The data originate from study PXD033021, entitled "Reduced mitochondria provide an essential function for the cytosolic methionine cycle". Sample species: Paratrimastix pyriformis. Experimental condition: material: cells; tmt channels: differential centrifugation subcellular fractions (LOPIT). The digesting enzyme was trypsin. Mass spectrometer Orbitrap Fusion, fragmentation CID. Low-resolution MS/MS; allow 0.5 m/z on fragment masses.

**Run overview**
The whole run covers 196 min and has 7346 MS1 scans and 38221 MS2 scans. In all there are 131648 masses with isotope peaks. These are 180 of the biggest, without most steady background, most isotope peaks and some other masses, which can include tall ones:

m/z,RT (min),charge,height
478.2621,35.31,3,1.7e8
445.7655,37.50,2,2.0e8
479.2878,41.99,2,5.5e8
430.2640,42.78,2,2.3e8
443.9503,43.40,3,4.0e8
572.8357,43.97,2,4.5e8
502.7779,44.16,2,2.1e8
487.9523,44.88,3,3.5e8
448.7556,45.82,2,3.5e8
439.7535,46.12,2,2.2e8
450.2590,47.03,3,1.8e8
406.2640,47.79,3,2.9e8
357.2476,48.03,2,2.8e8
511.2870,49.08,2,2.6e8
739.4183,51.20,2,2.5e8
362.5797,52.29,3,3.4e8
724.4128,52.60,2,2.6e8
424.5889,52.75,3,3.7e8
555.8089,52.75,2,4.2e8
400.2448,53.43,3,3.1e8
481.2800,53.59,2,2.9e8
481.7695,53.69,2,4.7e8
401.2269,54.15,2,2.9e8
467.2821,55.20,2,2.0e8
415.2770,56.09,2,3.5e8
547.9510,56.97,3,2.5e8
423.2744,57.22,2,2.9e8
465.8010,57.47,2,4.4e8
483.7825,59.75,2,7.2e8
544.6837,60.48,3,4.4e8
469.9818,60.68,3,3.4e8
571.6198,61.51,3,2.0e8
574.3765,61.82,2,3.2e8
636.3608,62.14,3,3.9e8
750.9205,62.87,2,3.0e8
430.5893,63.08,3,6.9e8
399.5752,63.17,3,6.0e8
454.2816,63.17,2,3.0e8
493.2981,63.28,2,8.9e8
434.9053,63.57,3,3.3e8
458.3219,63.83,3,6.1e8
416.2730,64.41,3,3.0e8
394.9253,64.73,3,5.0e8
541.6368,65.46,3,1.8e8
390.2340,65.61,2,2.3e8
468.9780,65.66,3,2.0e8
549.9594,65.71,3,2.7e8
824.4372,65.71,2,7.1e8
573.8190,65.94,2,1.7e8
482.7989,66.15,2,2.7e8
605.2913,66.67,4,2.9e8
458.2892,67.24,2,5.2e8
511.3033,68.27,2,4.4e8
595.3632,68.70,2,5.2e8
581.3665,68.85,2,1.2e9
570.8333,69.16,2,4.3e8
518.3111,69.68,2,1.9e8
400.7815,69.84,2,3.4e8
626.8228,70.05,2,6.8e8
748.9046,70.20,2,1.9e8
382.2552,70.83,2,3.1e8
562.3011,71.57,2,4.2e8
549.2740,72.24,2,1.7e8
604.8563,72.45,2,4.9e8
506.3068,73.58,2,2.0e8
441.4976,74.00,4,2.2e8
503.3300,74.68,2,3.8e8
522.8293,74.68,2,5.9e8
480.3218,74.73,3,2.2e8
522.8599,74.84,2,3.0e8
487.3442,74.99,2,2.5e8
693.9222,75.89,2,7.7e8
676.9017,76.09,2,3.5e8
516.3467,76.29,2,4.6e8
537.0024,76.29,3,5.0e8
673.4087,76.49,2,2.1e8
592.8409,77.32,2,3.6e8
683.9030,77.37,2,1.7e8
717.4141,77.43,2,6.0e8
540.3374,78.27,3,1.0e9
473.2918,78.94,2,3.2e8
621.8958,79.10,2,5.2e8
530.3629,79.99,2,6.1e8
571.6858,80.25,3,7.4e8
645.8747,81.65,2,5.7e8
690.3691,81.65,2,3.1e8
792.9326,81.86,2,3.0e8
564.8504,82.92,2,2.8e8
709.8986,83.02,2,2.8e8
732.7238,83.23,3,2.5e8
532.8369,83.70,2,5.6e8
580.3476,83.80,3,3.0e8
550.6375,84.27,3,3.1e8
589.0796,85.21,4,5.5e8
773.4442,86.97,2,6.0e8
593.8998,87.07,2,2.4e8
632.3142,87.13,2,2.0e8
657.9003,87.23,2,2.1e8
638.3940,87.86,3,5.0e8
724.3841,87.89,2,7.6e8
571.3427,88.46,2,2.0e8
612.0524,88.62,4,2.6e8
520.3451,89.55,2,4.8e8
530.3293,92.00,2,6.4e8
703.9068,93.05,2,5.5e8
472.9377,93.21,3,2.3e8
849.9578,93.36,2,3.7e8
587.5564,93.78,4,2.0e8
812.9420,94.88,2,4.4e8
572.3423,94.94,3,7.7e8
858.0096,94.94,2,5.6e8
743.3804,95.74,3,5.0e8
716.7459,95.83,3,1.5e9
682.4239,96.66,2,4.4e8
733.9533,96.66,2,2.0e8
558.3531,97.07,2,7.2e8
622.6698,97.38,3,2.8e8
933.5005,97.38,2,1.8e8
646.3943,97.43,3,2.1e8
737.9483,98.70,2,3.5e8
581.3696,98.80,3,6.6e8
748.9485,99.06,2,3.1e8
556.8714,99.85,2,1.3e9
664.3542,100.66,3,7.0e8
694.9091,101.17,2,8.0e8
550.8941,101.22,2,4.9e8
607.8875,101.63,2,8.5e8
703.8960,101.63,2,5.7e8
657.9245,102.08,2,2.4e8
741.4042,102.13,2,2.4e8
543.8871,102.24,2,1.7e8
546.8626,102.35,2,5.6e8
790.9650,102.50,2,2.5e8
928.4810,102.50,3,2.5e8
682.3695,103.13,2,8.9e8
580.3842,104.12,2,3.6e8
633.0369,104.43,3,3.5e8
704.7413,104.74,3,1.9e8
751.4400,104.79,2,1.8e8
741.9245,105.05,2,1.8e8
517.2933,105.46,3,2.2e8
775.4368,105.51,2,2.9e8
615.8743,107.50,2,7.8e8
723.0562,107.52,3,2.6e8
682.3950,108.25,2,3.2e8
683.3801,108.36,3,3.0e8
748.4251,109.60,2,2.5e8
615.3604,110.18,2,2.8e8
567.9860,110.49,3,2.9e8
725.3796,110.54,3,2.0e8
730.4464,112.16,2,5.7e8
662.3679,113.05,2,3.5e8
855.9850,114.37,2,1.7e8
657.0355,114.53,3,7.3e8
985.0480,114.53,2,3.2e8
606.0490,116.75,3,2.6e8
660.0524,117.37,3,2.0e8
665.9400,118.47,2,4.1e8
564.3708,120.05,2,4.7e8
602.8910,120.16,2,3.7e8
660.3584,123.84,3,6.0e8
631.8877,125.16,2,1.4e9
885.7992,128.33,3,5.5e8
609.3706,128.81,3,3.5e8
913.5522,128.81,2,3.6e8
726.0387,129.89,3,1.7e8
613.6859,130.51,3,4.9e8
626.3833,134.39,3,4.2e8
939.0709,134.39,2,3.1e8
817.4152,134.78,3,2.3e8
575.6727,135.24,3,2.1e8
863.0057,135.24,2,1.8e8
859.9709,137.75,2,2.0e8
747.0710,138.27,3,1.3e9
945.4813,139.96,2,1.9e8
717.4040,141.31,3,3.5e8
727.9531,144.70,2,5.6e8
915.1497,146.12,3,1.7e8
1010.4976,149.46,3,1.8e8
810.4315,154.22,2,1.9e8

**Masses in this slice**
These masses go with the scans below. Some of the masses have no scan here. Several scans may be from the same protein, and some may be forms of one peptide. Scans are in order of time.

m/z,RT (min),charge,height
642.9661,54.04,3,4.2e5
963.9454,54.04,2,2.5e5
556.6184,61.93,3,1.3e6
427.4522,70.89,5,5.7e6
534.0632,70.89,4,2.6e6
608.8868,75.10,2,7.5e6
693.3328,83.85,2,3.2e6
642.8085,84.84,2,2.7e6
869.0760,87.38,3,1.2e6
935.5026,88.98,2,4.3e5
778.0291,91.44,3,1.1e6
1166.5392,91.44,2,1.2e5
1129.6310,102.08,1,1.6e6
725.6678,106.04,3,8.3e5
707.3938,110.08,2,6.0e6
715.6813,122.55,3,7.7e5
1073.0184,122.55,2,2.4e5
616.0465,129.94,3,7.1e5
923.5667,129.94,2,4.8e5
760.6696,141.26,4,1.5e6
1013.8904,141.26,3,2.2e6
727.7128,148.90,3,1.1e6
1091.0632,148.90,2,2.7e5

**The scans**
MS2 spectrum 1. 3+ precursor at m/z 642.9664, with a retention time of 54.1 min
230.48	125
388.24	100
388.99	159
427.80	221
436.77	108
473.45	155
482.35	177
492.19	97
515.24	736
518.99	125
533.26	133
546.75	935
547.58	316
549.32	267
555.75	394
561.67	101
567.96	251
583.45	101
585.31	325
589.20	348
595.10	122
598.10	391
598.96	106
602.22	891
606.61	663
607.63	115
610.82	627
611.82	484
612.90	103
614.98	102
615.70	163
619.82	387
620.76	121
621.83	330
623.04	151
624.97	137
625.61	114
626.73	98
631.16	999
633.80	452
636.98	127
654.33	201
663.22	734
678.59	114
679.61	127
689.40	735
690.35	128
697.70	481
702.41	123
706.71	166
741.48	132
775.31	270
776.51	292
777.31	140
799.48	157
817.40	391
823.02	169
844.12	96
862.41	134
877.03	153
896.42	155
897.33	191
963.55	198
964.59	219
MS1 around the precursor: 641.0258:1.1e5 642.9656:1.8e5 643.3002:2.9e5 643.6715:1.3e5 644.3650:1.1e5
Assigned peaks: 482.35 (b8++) | 515.24 (y4+) | 533.26 (y9++) | 546.75 (b9-H2O++) | 555.75 (b9++) | 602.22 (y5+) | 610.82 (b10-H2O++) | 619.82 (b10++) | 663.22 (b11++) | 689.40 (y6+) | 690.35 (y6+ iso1) | 702.41 (b6+) | 799.48 (y7-H2O+) | 817.40 (y7+) | 862.41 (b7+) | 877.03 (b15++) | 963.55 (b8+) | 964.59 (y8+)
Call: [+229.1629]-AAADGSC[+57.0215]TFQSSPNER (very strong, 99%)
From: Fascin-like domain-containing protein (PAPYR_8497, A0ABQ8UF56)

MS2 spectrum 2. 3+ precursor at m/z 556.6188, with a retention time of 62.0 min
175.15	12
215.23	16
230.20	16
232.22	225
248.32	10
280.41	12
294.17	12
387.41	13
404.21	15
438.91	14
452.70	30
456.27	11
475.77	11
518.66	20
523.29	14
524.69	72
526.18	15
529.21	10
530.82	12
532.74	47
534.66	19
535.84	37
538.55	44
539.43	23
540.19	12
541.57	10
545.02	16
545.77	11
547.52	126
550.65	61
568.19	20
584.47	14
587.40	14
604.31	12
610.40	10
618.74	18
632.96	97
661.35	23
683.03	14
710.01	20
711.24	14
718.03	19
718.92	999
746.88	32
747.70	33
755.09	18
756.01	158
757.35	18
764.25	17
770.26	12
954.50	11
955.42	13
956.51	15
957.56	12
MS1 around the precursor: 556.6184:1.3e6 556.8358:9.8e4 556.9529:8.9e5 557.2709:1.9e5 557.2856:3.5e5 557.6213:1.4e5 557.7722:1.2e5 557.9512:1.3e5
Assigned peaks: 232.22 (y2+) | 452.70 (b3++) | 550.65 (p-H2O+++) | 632.96 (b6++) | 661.35 (b7++) | 718.92 (b8++) | 747.70 (b9++)
Call: [+229.1629]-K[+229.1629]WMC[+57.0215]AEGDGR (very strong, 99%)
From: Fascin-like domain-containing protein (PAPYR_8497, A0ABQ8UF56)

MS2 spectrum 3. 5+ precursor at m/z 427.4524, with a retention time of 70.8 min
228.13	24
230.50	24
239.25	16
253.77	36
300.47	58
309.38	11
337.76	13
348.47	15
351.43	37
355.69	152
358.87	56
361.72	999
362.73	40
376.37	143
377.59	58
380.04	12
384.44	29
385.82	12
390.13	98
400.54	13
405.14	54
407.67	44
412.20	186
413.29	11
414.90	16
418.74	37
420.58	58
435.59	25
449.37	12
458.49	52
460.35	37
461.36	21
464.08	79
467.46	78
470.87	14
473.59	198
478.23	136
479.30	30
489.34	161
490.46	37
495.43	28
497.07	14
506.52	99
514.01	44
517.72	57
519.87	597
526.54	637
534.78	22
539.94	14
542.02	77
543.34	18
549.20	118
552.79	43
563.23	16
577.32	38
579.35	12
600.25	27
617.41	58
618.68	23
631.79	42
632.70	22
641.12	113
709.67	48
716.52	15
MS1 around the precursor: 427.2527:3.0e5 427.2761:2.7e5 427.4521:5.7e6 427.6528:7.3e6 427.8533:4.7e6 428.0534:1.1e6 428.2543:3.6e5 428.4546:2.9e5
Assigned peaks: 361.72 (b7+++) | 376.37 (y1+) | 473.59 (b10+++) | 478.23 (b2+) | 479.30 (b2+ iso1) | 489.34 (y2+) | 490.46 (y2+ iso1) | 506.52 (b11+++) | 519.87 (y11+++) | 526.54 (y7++) | 549.20 (b12+++) | 577.32 (b3+) | 617.41 (y3+) | 641.12 (b9++)
Call: [+229.1629]-FTVHRPDPTHVQLK[+229.1629] (very strong, 99%)
From: Fascin-like domain-containing protein (PAPYR_8497, A0ABQ8UF56)

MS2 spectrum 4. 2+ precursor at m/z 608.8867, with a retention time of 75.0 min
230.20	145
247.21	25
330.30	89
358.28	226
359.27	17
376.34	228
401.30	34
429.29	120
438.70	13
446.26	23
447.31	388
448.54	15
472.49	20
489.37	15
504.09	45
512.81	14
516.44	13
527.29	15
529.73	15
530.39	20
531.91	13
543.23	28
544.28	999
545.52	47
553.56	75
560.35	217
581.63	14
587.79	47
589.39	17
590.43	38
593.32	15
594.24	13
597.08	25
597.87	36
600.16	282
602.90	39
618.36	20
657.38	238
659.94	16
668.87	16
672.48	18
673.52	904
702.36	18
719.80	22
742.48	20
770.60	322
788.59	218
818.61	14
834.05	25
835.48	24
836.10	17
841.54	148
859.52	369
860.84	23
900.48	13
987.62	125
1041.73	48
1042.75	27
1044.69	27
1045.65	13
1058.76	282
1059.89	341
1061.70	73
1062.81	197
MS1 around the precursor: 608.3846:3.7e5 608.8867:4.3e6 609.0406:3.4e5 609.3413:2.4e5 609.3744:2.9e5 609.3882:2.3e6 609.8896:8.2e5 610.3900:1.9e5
Assigned peaks: 330.30 (a1+) | 358.28 (b1+) | 376.34 (y1+) | 429.29 (y2-H2O+) | 447.31 (y2+) | 544.28 (b3+) | 560.35 (y3+) | 600.16 (p-H2O++) | 657.38 (b4+) | 673.52 (y4+) | 742.48 (a5+) | 770.60 (b5+) | 841.54 (b6+) | 859.52 (y6+)
Call: [+229.1629]-QGEILAK[+229.1629] (strong, 95%)
From: Tetratricopeptide repeat protein (PAPYR_7895, A0ABQ8UHF6)

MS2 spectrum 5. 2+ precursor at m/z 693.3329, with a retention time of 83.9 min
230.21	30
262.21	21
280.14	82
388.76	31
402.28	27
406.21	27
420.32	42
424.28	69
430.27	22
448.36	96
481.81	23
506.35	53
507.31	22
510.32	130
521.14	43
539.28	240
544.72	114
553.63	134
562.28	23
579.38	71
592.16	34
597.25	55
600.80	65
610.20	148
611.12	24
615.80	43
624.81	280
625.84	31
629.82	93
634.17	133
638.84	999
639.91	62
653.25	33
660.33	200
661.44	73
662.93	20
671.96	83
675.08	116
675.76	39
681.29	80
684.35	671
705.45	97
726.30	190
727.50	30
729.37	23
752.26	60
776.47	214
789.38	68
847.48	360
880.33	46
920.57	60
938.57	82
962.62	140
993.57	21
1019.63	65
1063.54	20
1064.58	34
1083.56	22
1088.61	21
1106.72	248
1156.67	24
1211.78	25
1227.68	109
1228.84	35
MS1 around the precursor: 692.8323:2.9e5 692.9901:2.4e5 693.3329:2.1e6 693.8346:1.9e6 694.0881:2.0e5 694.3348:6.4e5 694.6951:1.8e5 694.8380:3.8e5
Assigned peaks: 262.21 (y2-H2O+) | 280.14 (y2+) | 406.21 (y4-H2O+) | 424.28 (y4+) | 506.35 (b2+) | 507.31 (b2+ iso1) | 521.14 (y5-H2O+) | 539.28 (y5+) | 592.16 (y6-H2O+) | 610.20 (y6+) | 611.12 (y6+ iso1) | 681.29 (y7+) | 684.35 (p-H2O++) | 705.45 (b4+) | 752.26 (y8+) | 776.47 (b5+) | 847.48 (b6+) | 880.33 (y9+) | 962.62 (b7+) | 993.57 (y10+) | 1019.63 (b8+) | 1088.61 (b9-H2O+) | 1106.72 (b9+)
Call: [+229.1629]-YLQAAADGSC[+57.0215]T (very strong, 99%)
From: Fascin-like domain-containing protein (PAPYR_8497, A0ABQ8UF56)

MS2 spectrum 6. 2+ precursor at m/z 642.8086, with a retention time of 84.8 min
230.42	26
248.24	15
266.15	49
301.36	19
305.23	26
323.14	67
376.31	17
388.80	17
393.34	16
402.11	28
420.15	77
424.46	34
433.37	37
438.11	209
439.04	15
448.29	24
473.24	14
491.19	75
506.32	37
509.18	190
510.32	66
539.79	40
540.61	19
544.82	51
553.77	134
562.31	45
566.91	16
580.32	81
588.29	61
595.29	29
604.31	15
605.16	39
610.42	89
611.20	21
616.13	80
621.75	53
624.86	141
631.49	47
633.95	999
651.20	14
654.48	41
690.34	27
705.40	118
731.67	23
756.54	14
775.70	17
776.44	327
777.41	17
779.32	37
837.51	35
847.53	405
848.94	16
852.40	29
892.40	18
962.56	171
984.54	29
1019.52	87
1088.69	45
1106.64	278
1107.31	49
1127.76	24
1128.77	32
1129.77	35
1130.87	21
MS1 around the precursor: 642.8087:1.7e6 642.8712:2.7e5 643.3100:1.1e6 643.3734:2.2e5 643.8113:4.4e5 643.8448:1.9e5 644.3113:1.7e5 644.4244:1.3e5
Against scan 5, the neutral mass is about 101.05 Da lighter. Shared peaks include that scan's b2+, b4+, b5+, b6+, b7+, b8+ and b9+. Shifted by that mass: that scan's y4+ to 323.14 (y3+ here), y5+ to 438.11 (y4+ here), y6+ to 509.18 (y5+ here), y7+ to 580.32 (y6+ here), y9+ to 779.32 (y8+ here).
Assigned peaks: 266.15 (y2+) | 323.14 (y3+) | 420.15 (y4-H2O+) | 438.11 (y4+) | 439.04 (y4+ iso1) | 491.19 (y5-H2O+) | 506.32 (b2+) | 509.18 (y5+) | 510.32 (y5+ iso1) | 562.31 (y6-H2O+) | 580.32 (y6+) | 633.95 (p-H2O++) | 705.40 (b4+) | 776.44 (b5+) | 777.41 (b5+ iso1) | 779.32 (y8+) | 847.53 (b6+) | 962.56 (b7+) | 1019.52 (b8+) | 1088.69 (b9-H2O+) | 1106.64 (b9+)
Call: [+229.1629]-YLQAAADGSC[+57.0215] (very strong, 99%)
From: Fascin-like domain-containing protein (PAPYR_8497, A0ABQ8UF56)

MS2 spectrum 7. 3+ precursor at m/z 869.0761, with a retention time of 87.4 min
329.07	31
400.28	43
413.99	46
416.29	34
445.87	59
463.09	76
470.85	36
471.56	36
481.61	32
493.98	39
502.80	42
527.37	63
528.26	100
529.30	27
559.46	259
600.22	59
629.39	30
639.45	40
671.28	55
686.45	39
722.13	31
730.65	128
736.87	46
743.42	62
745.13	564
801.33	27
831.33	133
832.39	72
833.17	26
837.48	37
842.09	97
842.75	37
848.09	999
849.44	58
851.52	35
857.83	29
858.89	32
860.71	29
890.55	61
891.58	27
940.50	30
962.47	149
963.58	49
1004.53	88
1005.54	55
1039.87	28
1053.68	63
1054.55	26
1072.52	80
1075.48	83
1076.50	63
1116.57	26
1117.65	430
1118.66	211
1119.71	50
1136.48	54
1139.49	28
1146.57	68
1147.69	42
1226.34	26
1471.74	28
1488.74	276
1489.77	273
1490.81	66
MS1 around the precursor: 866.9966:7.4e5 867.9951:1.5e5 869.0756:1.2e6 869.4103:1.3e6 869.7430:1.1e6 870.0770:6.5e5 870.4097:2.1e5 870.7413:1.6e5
Assigned peaks: 400.28 (b2+) | 416.29 (y6++) | 463.09 (y3+) | 528.26 (b3+) | 529.30 (b3+ iso1) | 559.46 (b9++) | 600.22 (y4+) | 629.39 (b4+) | 639.45 (y10++) | 671.28 (y5+) | 686.45 (b5+) | 730.65 (b12++) | 743.42 (b6+) | 745.13 (y12++) | 801.33 (y13++) | 831.33 (y6+) | 832.39 (y6+ iso1) | 890.55 (b7+) | 891.58 (b7+ iso1) | 962.47 (y7+) | 963.58 (y7+ iso1) | 1004.53 (b8+) | 1005.54 (b8+ iso1) | 1075.48 (y8+) | 1076.50 (y8+ iso1) | 1117.65 (b9+) | 1118.66 (b9+ iso1) | 1146.57 (y9+) | 1147.69 (y9+ iso1) | 1488.74 (y12+) | 1489.77 (y12+ iso1)
Call: [+229.1629]-VAQTGGM[+15.9949]NIPNMALMC[+57.0215]AHQC[+57.0215]R (very strong, 99%)
From: Fascin-like domain-containing protein (PAPYR_8497, A0ABQ8UF56)

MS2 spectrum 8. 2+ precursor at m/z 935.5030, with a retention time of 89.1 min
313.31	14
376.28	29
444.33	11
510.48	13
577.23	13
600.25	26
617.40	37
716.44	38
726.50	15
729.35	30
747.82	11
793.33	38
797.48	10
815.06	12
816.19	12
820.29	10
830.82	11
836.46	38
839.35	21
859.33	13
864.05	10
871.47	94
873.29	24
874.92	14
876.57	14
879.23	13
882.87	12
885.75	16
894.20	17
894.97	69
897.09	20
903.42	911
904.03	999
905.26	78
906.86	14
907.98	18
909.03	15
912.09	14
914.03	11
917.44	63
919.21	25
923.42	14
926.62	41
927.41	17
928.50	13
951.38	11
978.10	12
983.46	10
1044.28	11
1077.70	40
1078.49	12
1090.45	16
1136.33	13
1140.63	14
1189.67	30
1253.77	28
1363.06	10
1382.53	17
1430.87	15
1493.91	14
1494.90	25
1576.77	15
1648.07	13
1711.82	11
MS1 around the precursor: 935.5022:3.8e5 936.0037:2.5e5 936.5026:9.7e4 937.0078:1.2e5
Assigned peaks: 376.28 (y1+) | 600.25 (y3-NH3+) | 617.40 (y3+) | 716.44 (y4+) | 793.33 (b5+) | 873.29 (b6-NH3+) | 926.62 (p-H2O++) | 1077.70 (y7+) | 1253.77 (b9+) | 1494.90 (b11+)
Call: [+229.1629]-M[+15.9949]MNGNPTYVQLK[+229.1629] (moderate, 75%) / [+229.1629]-MM[+15.9949]NGNPTYVQLK[+229.1629] (very weak, 15%)
These differ only in where the modification sits.
From: Fascin-like domain-containing protein (PAPYR_8497, A0ABQ8UF56)

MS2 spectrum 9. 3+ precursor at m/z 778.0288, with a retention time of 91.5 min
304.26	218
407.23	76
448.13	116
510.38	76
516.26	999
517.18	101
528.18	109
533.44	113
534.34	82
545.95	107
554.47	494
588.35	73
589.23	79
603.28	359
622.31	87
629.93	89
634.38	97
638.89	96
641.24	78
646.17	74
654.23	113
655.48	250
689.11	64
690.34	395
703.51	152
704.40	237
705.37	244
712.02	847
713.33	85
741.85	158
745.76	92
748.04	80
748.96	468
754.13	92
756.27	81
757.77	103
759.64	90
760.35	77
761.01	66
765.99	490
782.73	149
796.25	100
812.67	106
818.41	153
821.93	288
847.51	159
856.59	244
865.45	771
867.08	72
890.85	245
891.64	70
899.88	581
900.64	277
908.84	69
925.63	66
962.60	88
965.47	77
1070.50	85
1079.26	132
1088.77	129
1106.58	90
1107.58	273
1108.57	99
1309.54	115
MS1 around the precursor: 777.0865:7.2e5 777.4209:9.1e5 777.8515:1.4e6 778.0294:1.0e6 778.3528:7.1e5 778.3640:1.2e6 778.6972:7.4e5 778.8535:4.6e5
Compared with scan 5, the neutral mass is about 946.41 Da heavier. The peaks in common include scan 5's b4+, b6+, b7+ and b9+.
Assigned peaks: 304.26 (y2+) | 510.38 (b8++) | 516.26 (y4+) | 517.18 (y4+ iso1) | 603.28 (y5+) | 634.38 (b3+) | 690.34 (y6+) | 705.37 (b4+) | 748.96 (b12-H2O++) | 757.77 (b12++) | 818.41 (y7+) | 821.93 (b13++) | 847.51 (b6+) | 856.59 (b14-H2O++) | 865.45 (b14++) | 899.88 (b15-H2O++) | 908.84 (b15++) | 962.60 (b7+) | 965.47 (y8+) | 1070.50 (b18-H2O++) | 1106.58 (b9+)
Call: [+229.1629]-YLQAAADGSC[+57.0215]TFQSSPN[+0.9840]ER (strong, 95%)
From: Fascin-like domain-containing protein (PAPYR_8497, A0ABQ8UF56)

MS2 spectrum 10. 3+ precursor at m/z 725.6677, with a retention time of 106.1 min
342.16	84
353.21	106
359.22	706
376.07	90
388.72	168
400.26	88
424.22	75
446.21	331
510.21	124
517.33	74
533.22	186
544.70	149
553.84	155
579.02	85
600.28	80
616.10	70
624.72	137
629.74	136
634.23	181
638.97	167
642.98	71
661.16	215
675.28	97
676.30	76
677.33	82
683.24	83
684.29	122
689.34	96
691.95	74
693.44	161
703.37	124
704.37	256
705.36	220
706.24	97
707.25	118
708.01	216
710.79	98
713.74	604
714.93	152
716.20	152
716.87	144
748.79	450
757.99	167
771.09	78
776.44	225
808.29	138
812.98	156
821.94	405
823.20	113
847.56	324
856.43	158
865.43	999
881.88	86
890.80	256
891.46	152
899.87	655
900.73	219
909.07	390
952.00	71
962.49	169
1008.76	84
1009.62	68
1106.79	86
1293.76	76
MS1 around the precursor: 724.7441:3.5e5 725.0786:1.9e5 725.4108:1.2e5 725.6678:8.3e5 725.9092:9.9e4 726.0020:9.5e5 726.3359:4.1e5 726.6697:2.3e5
Compared with scan 5, this peptide measures about 789.33 Da heavier. The peaks in common include that scan's b5+, b6+ and b7+.
Assigned peaks: 342.16 (y3-NH3+) | 359.22 (y3+) | 424.22 (b6++) | 446.21 (y4+) | 533.22 (y5+) | 553.84 (b9++) | 634.23 (b3+ or b10++) | 661.16 (y6+) | 675.28 (b11-H2O++) | 684.29 (b11++) | 748.79 (b12-H2O++) | 757.99 (b12++) | 776.44 (b5+) | 808.29 (y7+) | 812.98 (b13-H2O++) | 821.94 (b13++) | 847.56 (b6+) | 856.43 (b14-H2O++) | 865.43 (b14++) | 891.46 (y8-H2O+) | 899.87 (b15-H2O++) | 909.07 (b15++) | 962.49 (b7+)
Call: [+229.1629]-YLQAAADGSC[+57.0215]TFQSSPNE (very strong, 99%)
From: Fascin-like domain-containing protein (PAPYR_8497, A0ABQ8UF56)

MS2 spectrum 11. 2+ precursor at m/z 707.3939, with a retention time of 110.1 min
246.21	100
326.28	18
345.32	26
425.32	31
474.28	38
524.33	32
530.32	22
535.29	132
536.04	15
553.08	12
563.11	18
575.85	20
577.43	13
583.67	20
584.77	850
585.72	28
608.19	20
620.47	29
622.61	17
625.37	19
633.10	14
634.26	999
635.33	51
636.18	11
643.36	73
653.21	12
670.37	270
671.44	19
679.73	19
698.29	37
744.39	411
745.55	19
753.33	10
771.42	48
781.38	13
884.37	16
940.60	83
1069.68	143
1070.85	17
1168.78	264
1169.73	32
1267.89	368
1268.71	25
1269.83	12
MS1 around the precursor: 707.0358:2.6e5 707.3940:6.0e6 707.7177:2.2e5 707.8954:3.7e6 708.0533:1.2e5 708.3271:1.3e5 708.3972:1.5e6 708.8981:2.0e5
Assigned peaks: 246.21 (y2+) | 474.28 (y4+) | 530.32 (b3+) | 643.36 (b4+) | 670.37 (y6+) | 671.44 (y6+ iso1) | 744.39 (b5+) | 745.55 (b5+ iso1) | 771.42 (y7+) | 940.60 (b7+) | 1069.68 (y10+ or b8+) | 1168.78 (b9+) | 1169.73 (b9+ iso1) | 1267.89 (b10+) | 1268.71 (b10+ iso1)
Call: [+229.1629]-DGQLTPVEVVQ (very strong, 98%)
From: Fascin-like domain-containing protein (PAPYR_8497, A0ABQ8UF56)

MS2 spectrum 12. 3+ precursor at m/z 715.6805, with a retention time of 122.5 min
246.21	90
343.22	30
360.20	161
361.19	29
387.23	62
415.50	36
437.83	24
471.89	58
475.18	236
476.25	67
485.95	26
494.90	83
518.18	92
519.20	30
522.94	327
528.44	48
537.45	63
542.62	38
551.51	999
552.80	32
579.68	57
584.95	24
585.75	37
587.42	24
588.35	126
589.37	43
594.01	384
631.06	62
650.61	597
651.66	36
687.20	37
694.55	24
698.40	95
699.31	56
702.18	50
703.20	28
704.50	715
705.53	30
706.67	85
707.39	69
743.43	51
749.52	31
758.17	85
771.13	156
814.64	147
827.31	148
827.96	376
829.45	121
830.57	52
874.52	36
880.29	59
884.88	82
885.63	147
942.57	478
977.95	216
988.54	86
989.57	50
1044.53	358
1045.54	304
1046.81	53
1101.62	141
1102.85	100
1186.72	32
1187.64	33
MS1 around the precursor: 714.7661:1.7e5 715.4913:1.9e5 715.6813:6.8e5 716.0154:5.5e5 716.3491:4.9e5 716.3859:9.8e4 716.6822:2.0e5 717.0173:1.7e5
Assigned peaks: 387.23 (y3+) | 494.90 (b8++) | 518.18 (y4+) | 519.20 (y4+ iso1) | 522.94 (y9++) | 528.44 (b3+) | 551.51 (b9++) | 743.43 (b6+) | 758.17 (b13++) | 814.64 (b14++) | 874.52 (b7+) | 988.54 (b8+) | 989.57 (b8+ iso1) | 1044.53 (y9+) | 1101.62 (b9+)
Call: [+229.1629]-VAQTGGMNIPNMALMC[+57.0215]AH (strong, 90%)
From: Fascin-like domain-containing protein (PAPYR_8497, A0ABQ8UF56)

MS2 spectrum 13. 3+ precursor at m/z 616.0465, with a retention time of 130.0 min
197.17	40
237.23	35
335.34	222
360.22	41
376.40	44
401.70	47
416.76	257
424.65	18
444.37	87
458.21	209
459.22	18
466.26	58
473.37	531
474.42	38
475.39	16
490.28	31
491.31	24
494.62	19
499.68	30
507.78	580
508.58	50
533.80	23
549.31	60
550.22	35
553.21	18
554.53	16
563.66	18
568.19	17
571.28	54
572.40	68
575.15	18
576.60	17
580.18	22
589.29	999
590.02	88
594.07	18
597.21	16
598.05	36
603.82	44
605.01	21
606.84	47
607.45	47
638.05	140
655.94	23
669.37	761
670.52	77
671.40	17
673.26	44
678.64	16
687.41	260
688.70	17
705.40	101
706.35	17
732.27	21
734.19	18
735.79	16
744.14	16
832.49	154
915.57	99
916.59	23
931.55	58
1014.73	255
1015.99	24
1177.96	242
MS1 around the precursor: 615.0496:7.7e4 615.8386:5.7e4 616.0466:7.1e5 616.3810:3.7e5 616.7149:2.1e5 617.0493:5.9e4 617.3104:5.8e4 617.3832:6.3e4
Assigned peaks: 237.23 (y2++) | 335.34 (y4++) | 376.40 (y1+) | 416.76 (y5++) | 458.21 (b6++) | 466.26 (y6++) | 473.37 (y2+) | 474.42 (y2+ iso1) | 490.28 (b2+) | 507.78 (b7++) | 549.31 (a3+) | 571.28 (y8++) | 572.40 (y3+) | 589.29 (b8++) | 638.05 (b9++) | 669.37 (y4+) | 670.52 (y4+ iso1) | 687.41 (b4-H2O+ or b10++) | 705.40 (b4+) | 706.35 (b4+ iso1) | 832.49 (y5+) | 915.57 (b6+) | 916.59 (b6+ iso1) | 931.55 (y6+) | 1014.73 (b7+)
Call: [+229.1629]-IFSQPIVYPVPK[+229.1629] (very strong, 99%)
From: Fascin-like domain-containing protein (PAPYR_8497, A0ABQ8UF56)

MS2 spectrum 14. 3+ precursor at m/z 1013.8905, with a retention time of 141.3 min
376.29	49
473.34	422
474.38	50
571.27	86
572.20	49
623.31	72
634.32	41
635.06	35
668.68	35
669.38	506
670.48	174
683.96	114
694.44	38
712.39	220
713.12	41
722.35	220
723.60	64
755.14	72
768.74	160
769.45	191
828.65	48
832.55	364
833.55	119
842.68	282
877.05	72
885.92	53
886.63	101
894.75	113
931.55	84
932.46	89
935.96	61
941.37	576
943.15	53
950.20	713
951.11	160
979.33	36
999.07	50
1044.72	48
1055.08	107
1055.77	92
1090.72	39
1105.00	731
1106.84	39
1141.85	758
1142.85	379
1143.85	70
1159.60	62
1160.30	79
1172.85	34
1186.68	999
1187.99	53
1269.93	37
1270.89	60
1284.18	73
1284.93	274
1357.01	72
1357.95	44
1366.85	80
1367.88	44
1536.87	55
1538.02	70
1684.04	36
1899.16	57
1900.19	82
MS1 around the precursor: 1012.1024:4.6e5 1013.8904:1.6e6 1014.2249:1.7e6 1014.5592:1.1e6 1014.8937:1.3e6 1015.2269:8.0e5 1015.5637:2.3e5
Against scan 13, this peptide measures about 1193.53 Da heavier. Recurring here: scan 13's y1+, y2+, y4+, y5+, y6+ and y8++. Shifted by that mass, divided by the ion's charge: that scan's b2+ to 1684.04 (b13+ here), b4+ to 1899.16 (b15+ here), b6++ to 1055.08 (b17++ here), b7++ to 1105.00 (b18++ here).
Assigned peaks: 376.29 (y1+) | 473.34 (y2+) | 474.38 (y2+ iso1) | 571.27 (y8++) | 623.31 (b3+) | 634.32 (b9++) | 669.38 (y4+) | 670.48 (y4+ iso1) | 683.96 (b10++) | 694.44 (a4+) | 712.39 (b11++) | 722.35 (b4+) | 768.74 (b12++) | 828.65 (y13-H2O++) | 832.55 (y5+) | 833.55 (y5+ iso1) | 842.68 (b13++) | 877.05 (b14-H2O++) | 885.92 (b14++) | 931.55 (y6+) | 941.37 (b15-H2O++ or b15-NH3++) | 950.20 (b15++) | 1044.72 (y7+) | 1055.08 (b17++) | 1105.00 (b18++) | 1141.85 (y8+) | 1142.85 (y8+ iso1) | 1159.60 (y19++) | 1269.93 (y9+) | 1284.18 (b21++) | 1357.01 (y10+) | 1357.95 (y10+ iso1) | 1366.85 (b10+) | 1367.88 (b10+ iso1) | 1536.87 (b12+) | 1684.04 (b13+) | 1899.16 (b15+) | 1900.19 (b15+ iso1)
Call: [+229.1629]-HQQVPGMEMVGIFSQPIVYPVPK[+229.1629] (very strong, 99%)
From: Fascin-like domain-containing protein (PAPYR_8497, A0ABQ8UF56)

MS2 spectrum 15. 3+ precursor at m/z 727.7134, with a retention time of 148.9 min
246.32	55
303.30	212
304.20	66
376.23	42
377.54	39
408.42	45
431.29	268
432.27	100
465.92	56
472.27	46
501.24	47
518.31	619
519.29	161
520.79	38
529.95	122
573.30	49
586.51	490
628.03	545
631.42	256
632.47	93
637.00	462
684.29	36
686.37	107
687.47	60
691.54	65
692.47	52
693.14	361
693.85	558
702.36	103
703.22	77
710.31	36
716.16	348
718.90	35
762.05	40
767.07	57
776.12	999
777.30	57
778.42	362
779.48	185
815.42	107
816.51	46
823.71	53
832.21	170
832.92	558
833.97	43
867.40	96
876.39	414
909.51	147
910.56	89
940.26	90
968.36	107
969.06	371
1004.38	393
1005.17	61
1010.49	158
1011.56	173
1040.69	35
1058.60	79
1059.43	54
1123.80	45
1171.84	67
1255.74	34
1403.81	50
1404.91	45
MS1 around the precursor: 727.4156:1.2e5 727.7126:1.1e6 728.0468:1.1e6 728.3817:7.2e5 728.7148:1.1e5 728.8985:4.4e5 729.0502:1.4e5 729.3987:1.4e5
Assigned peaks: 246.32 (y2+) | 303.30 (y3+) | 431.29 (y4+) | 432.27 (y4+ iso1) | 472.27 (b3+) | 501.24 (y5-NH3+) | 518.31 (y5+) | 519.29 (y5+ iso1) | 529.95 (b8++) | 573.30 (b4+) | 586.51 (b9++) | 628.03 (b10-H2O++) | 631.42 (y6+) | 632.47 (y6+ iso1) | 637.00 (b10++) | 686.37 (b5+) | 687.47 (b5+ iso1) | 702.36 (b11++) | 767.07 (b12-H2O++) | 776.12 (b12++) | 778.42 (y7+) | 779.48 (y7+ iso1) | 815.42 (b6+) | 816.51 (b6+ iso1) | 832.92 (b13++) | 876.39 (b14++) | 909.51 (y8+) | 910.56 (y8+ iso1) | 940.26 (b15++) | 968.36 (b16++) | 1004.38 (b17++) | 1010.49 (y9+) | 1058.60 (b8+) | 1059.43 (b8+ iso1) | 1255.74 (b10-NH3+) | 1403.81 (b11+) | 1404.91 (b11+ iso1)
Call: [+229.1629]-GGQTLEDQLTMFLSQGAR (very strong, 99%)
From: Fascin-like domain-containing protein (PAPYR_8497, A0ABQ8UF56)

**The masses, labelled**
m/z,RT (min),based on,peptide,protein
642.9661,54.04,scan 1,[+229.1629]-AAADGSC[+57.0215]TFQSSPNER,Fascin-like domain-containing protein (A0ABQ8UF56)
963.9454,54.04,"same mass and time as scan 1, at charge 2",[+229.1629]-AAADGSC[+57.0215]TFQSSPNER,Fascin-like domain-containing protein (A0ABQ8UF56)
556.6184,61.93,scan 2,[+229.1629]-K[+229.1629]WMC[+57.0215]AEGDGR,Fascin-like domain-containing protein (A0ABQ8UF56)
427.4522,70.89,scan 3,[+229.1629]-FTVHRPDPTHVQLK[+229.1629],Fascin-like domain-containing protein (A0ABQ8UF56)
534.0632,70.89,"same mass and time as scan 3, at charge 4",[+229.1629]-FTVHRPDPTHVQLK[+229.1629],Fascin-like domain-containing protein (A0ABQ8UF56)
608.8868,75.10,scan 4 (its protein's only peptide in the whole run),[+229.1629]-QGEILAK[+229.1629],Tetratricopeptide repeat protein (A0ABQ8UHF6) (rests on one peptide)
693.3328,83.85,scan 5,[+229.1629]-YLQAAADGSC[+57.0215]T,Fascin-like domain-containing protein (A0ABQ8UF56)
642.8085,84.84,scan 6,[+229.1629]-YLQAAADGSC[+57.0215],Fascin-like domain-containing protein (A0ABQ8UF56)
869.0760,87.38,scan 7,[+229.1629]-VAQTGGM[+15.9949]NIPNMALMC[+57.0215]AHQC[+57.0215]R,Fascin-like domain-containing protein (A0ABQ8UF56)
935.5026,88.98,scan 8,[+229.1629]-M[+15.9949]MNGNPTYVQLK[+229.1629] (site uncertain),Fascin-like domain-containing protein (A0ABQ8UF56)
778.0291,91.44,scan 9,[+229.1629]-YLQAAADGSC[+57.0215]TFQSSPN[+0.9840]ER,Fascin-like domain-containing protein (A0ABQ8UF56)
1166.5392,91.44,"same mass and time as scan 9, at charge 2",[+229.1629]-YLQAAADGSC[+57.0215]TFQSSPN[+0.9840]ER,Fascin-like domain-containing protein (A0ABQ8UF56)
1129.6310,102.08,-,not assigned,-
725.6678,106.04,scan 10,[+229.1629]-YLQAAADGSC[+57.0215]TFQSSPNE,Fascin-like domain-containing protein (A0ABQ8UF56)
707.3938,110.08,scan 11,[+229.1629]-DGQLTPVEVVQ,Fascin-like domain-containing protein (A0ABQ8UF56)
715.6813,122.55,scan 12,[+229.1629]-VAQTGGMNIPNMALMC[+57.0215]AH,Fascin-like domain-containing protein (A0ABQ8UF56)
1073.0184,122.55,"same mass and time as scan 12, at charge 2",[+229.1629]-VAQTGGMNIPNMALMC[+57.0215]AH,Fascin-like domain-containing protein (A0ABQ8UF56)
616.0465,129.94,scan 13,[+229.1629]-IFSQPIVYPVPK[+229.1629],Fascin-like domain-containing protein (A0ABQ8UF56)
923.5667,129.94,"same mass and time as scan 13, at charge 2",[+229.1629]-IFSQPIVYPVPK[+229.1629],Fascin-like domain-containing protein (A0ABQ8UF56)
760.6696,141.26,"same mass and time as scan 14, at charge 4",[+229.1629]-HQQVPGMEMVGIFSQPIVYPVPK[+229.1629],Fascin-like domain-containing protein (A0ABQ8UF56)
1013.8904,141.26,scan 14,[+229.1629]-HQQVPGMEMVGIFSQPIVYPVPK[+229.1629],Fascin-like domain-containing protein (A0ABQ8UF56)
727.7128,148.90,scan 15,[+229.1629]-GGQTLEDQLTMFLSQGAR,Fascin-like domain-containing protein (A0ABQ8UF56)
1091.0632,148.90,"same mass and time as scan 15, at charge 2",[+229.1629]-GGQTLEDQLTMFLSQGAR,Fascin-like domain-containing protein (A0ABQ8UF56)

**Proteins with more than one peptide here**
- Scans 1, 2, 3, 5, 6, 7, 8, 9, 10, 11, 12, 13, 14 and 15: 14 peptides of Fascin-like domain-containing protein (PAPYR_8497, A0ABQ8UF56). These scans cover residues 8-36, 57-89, 282-300, 349-371, 381-390 and 448-461 of its 493 residues.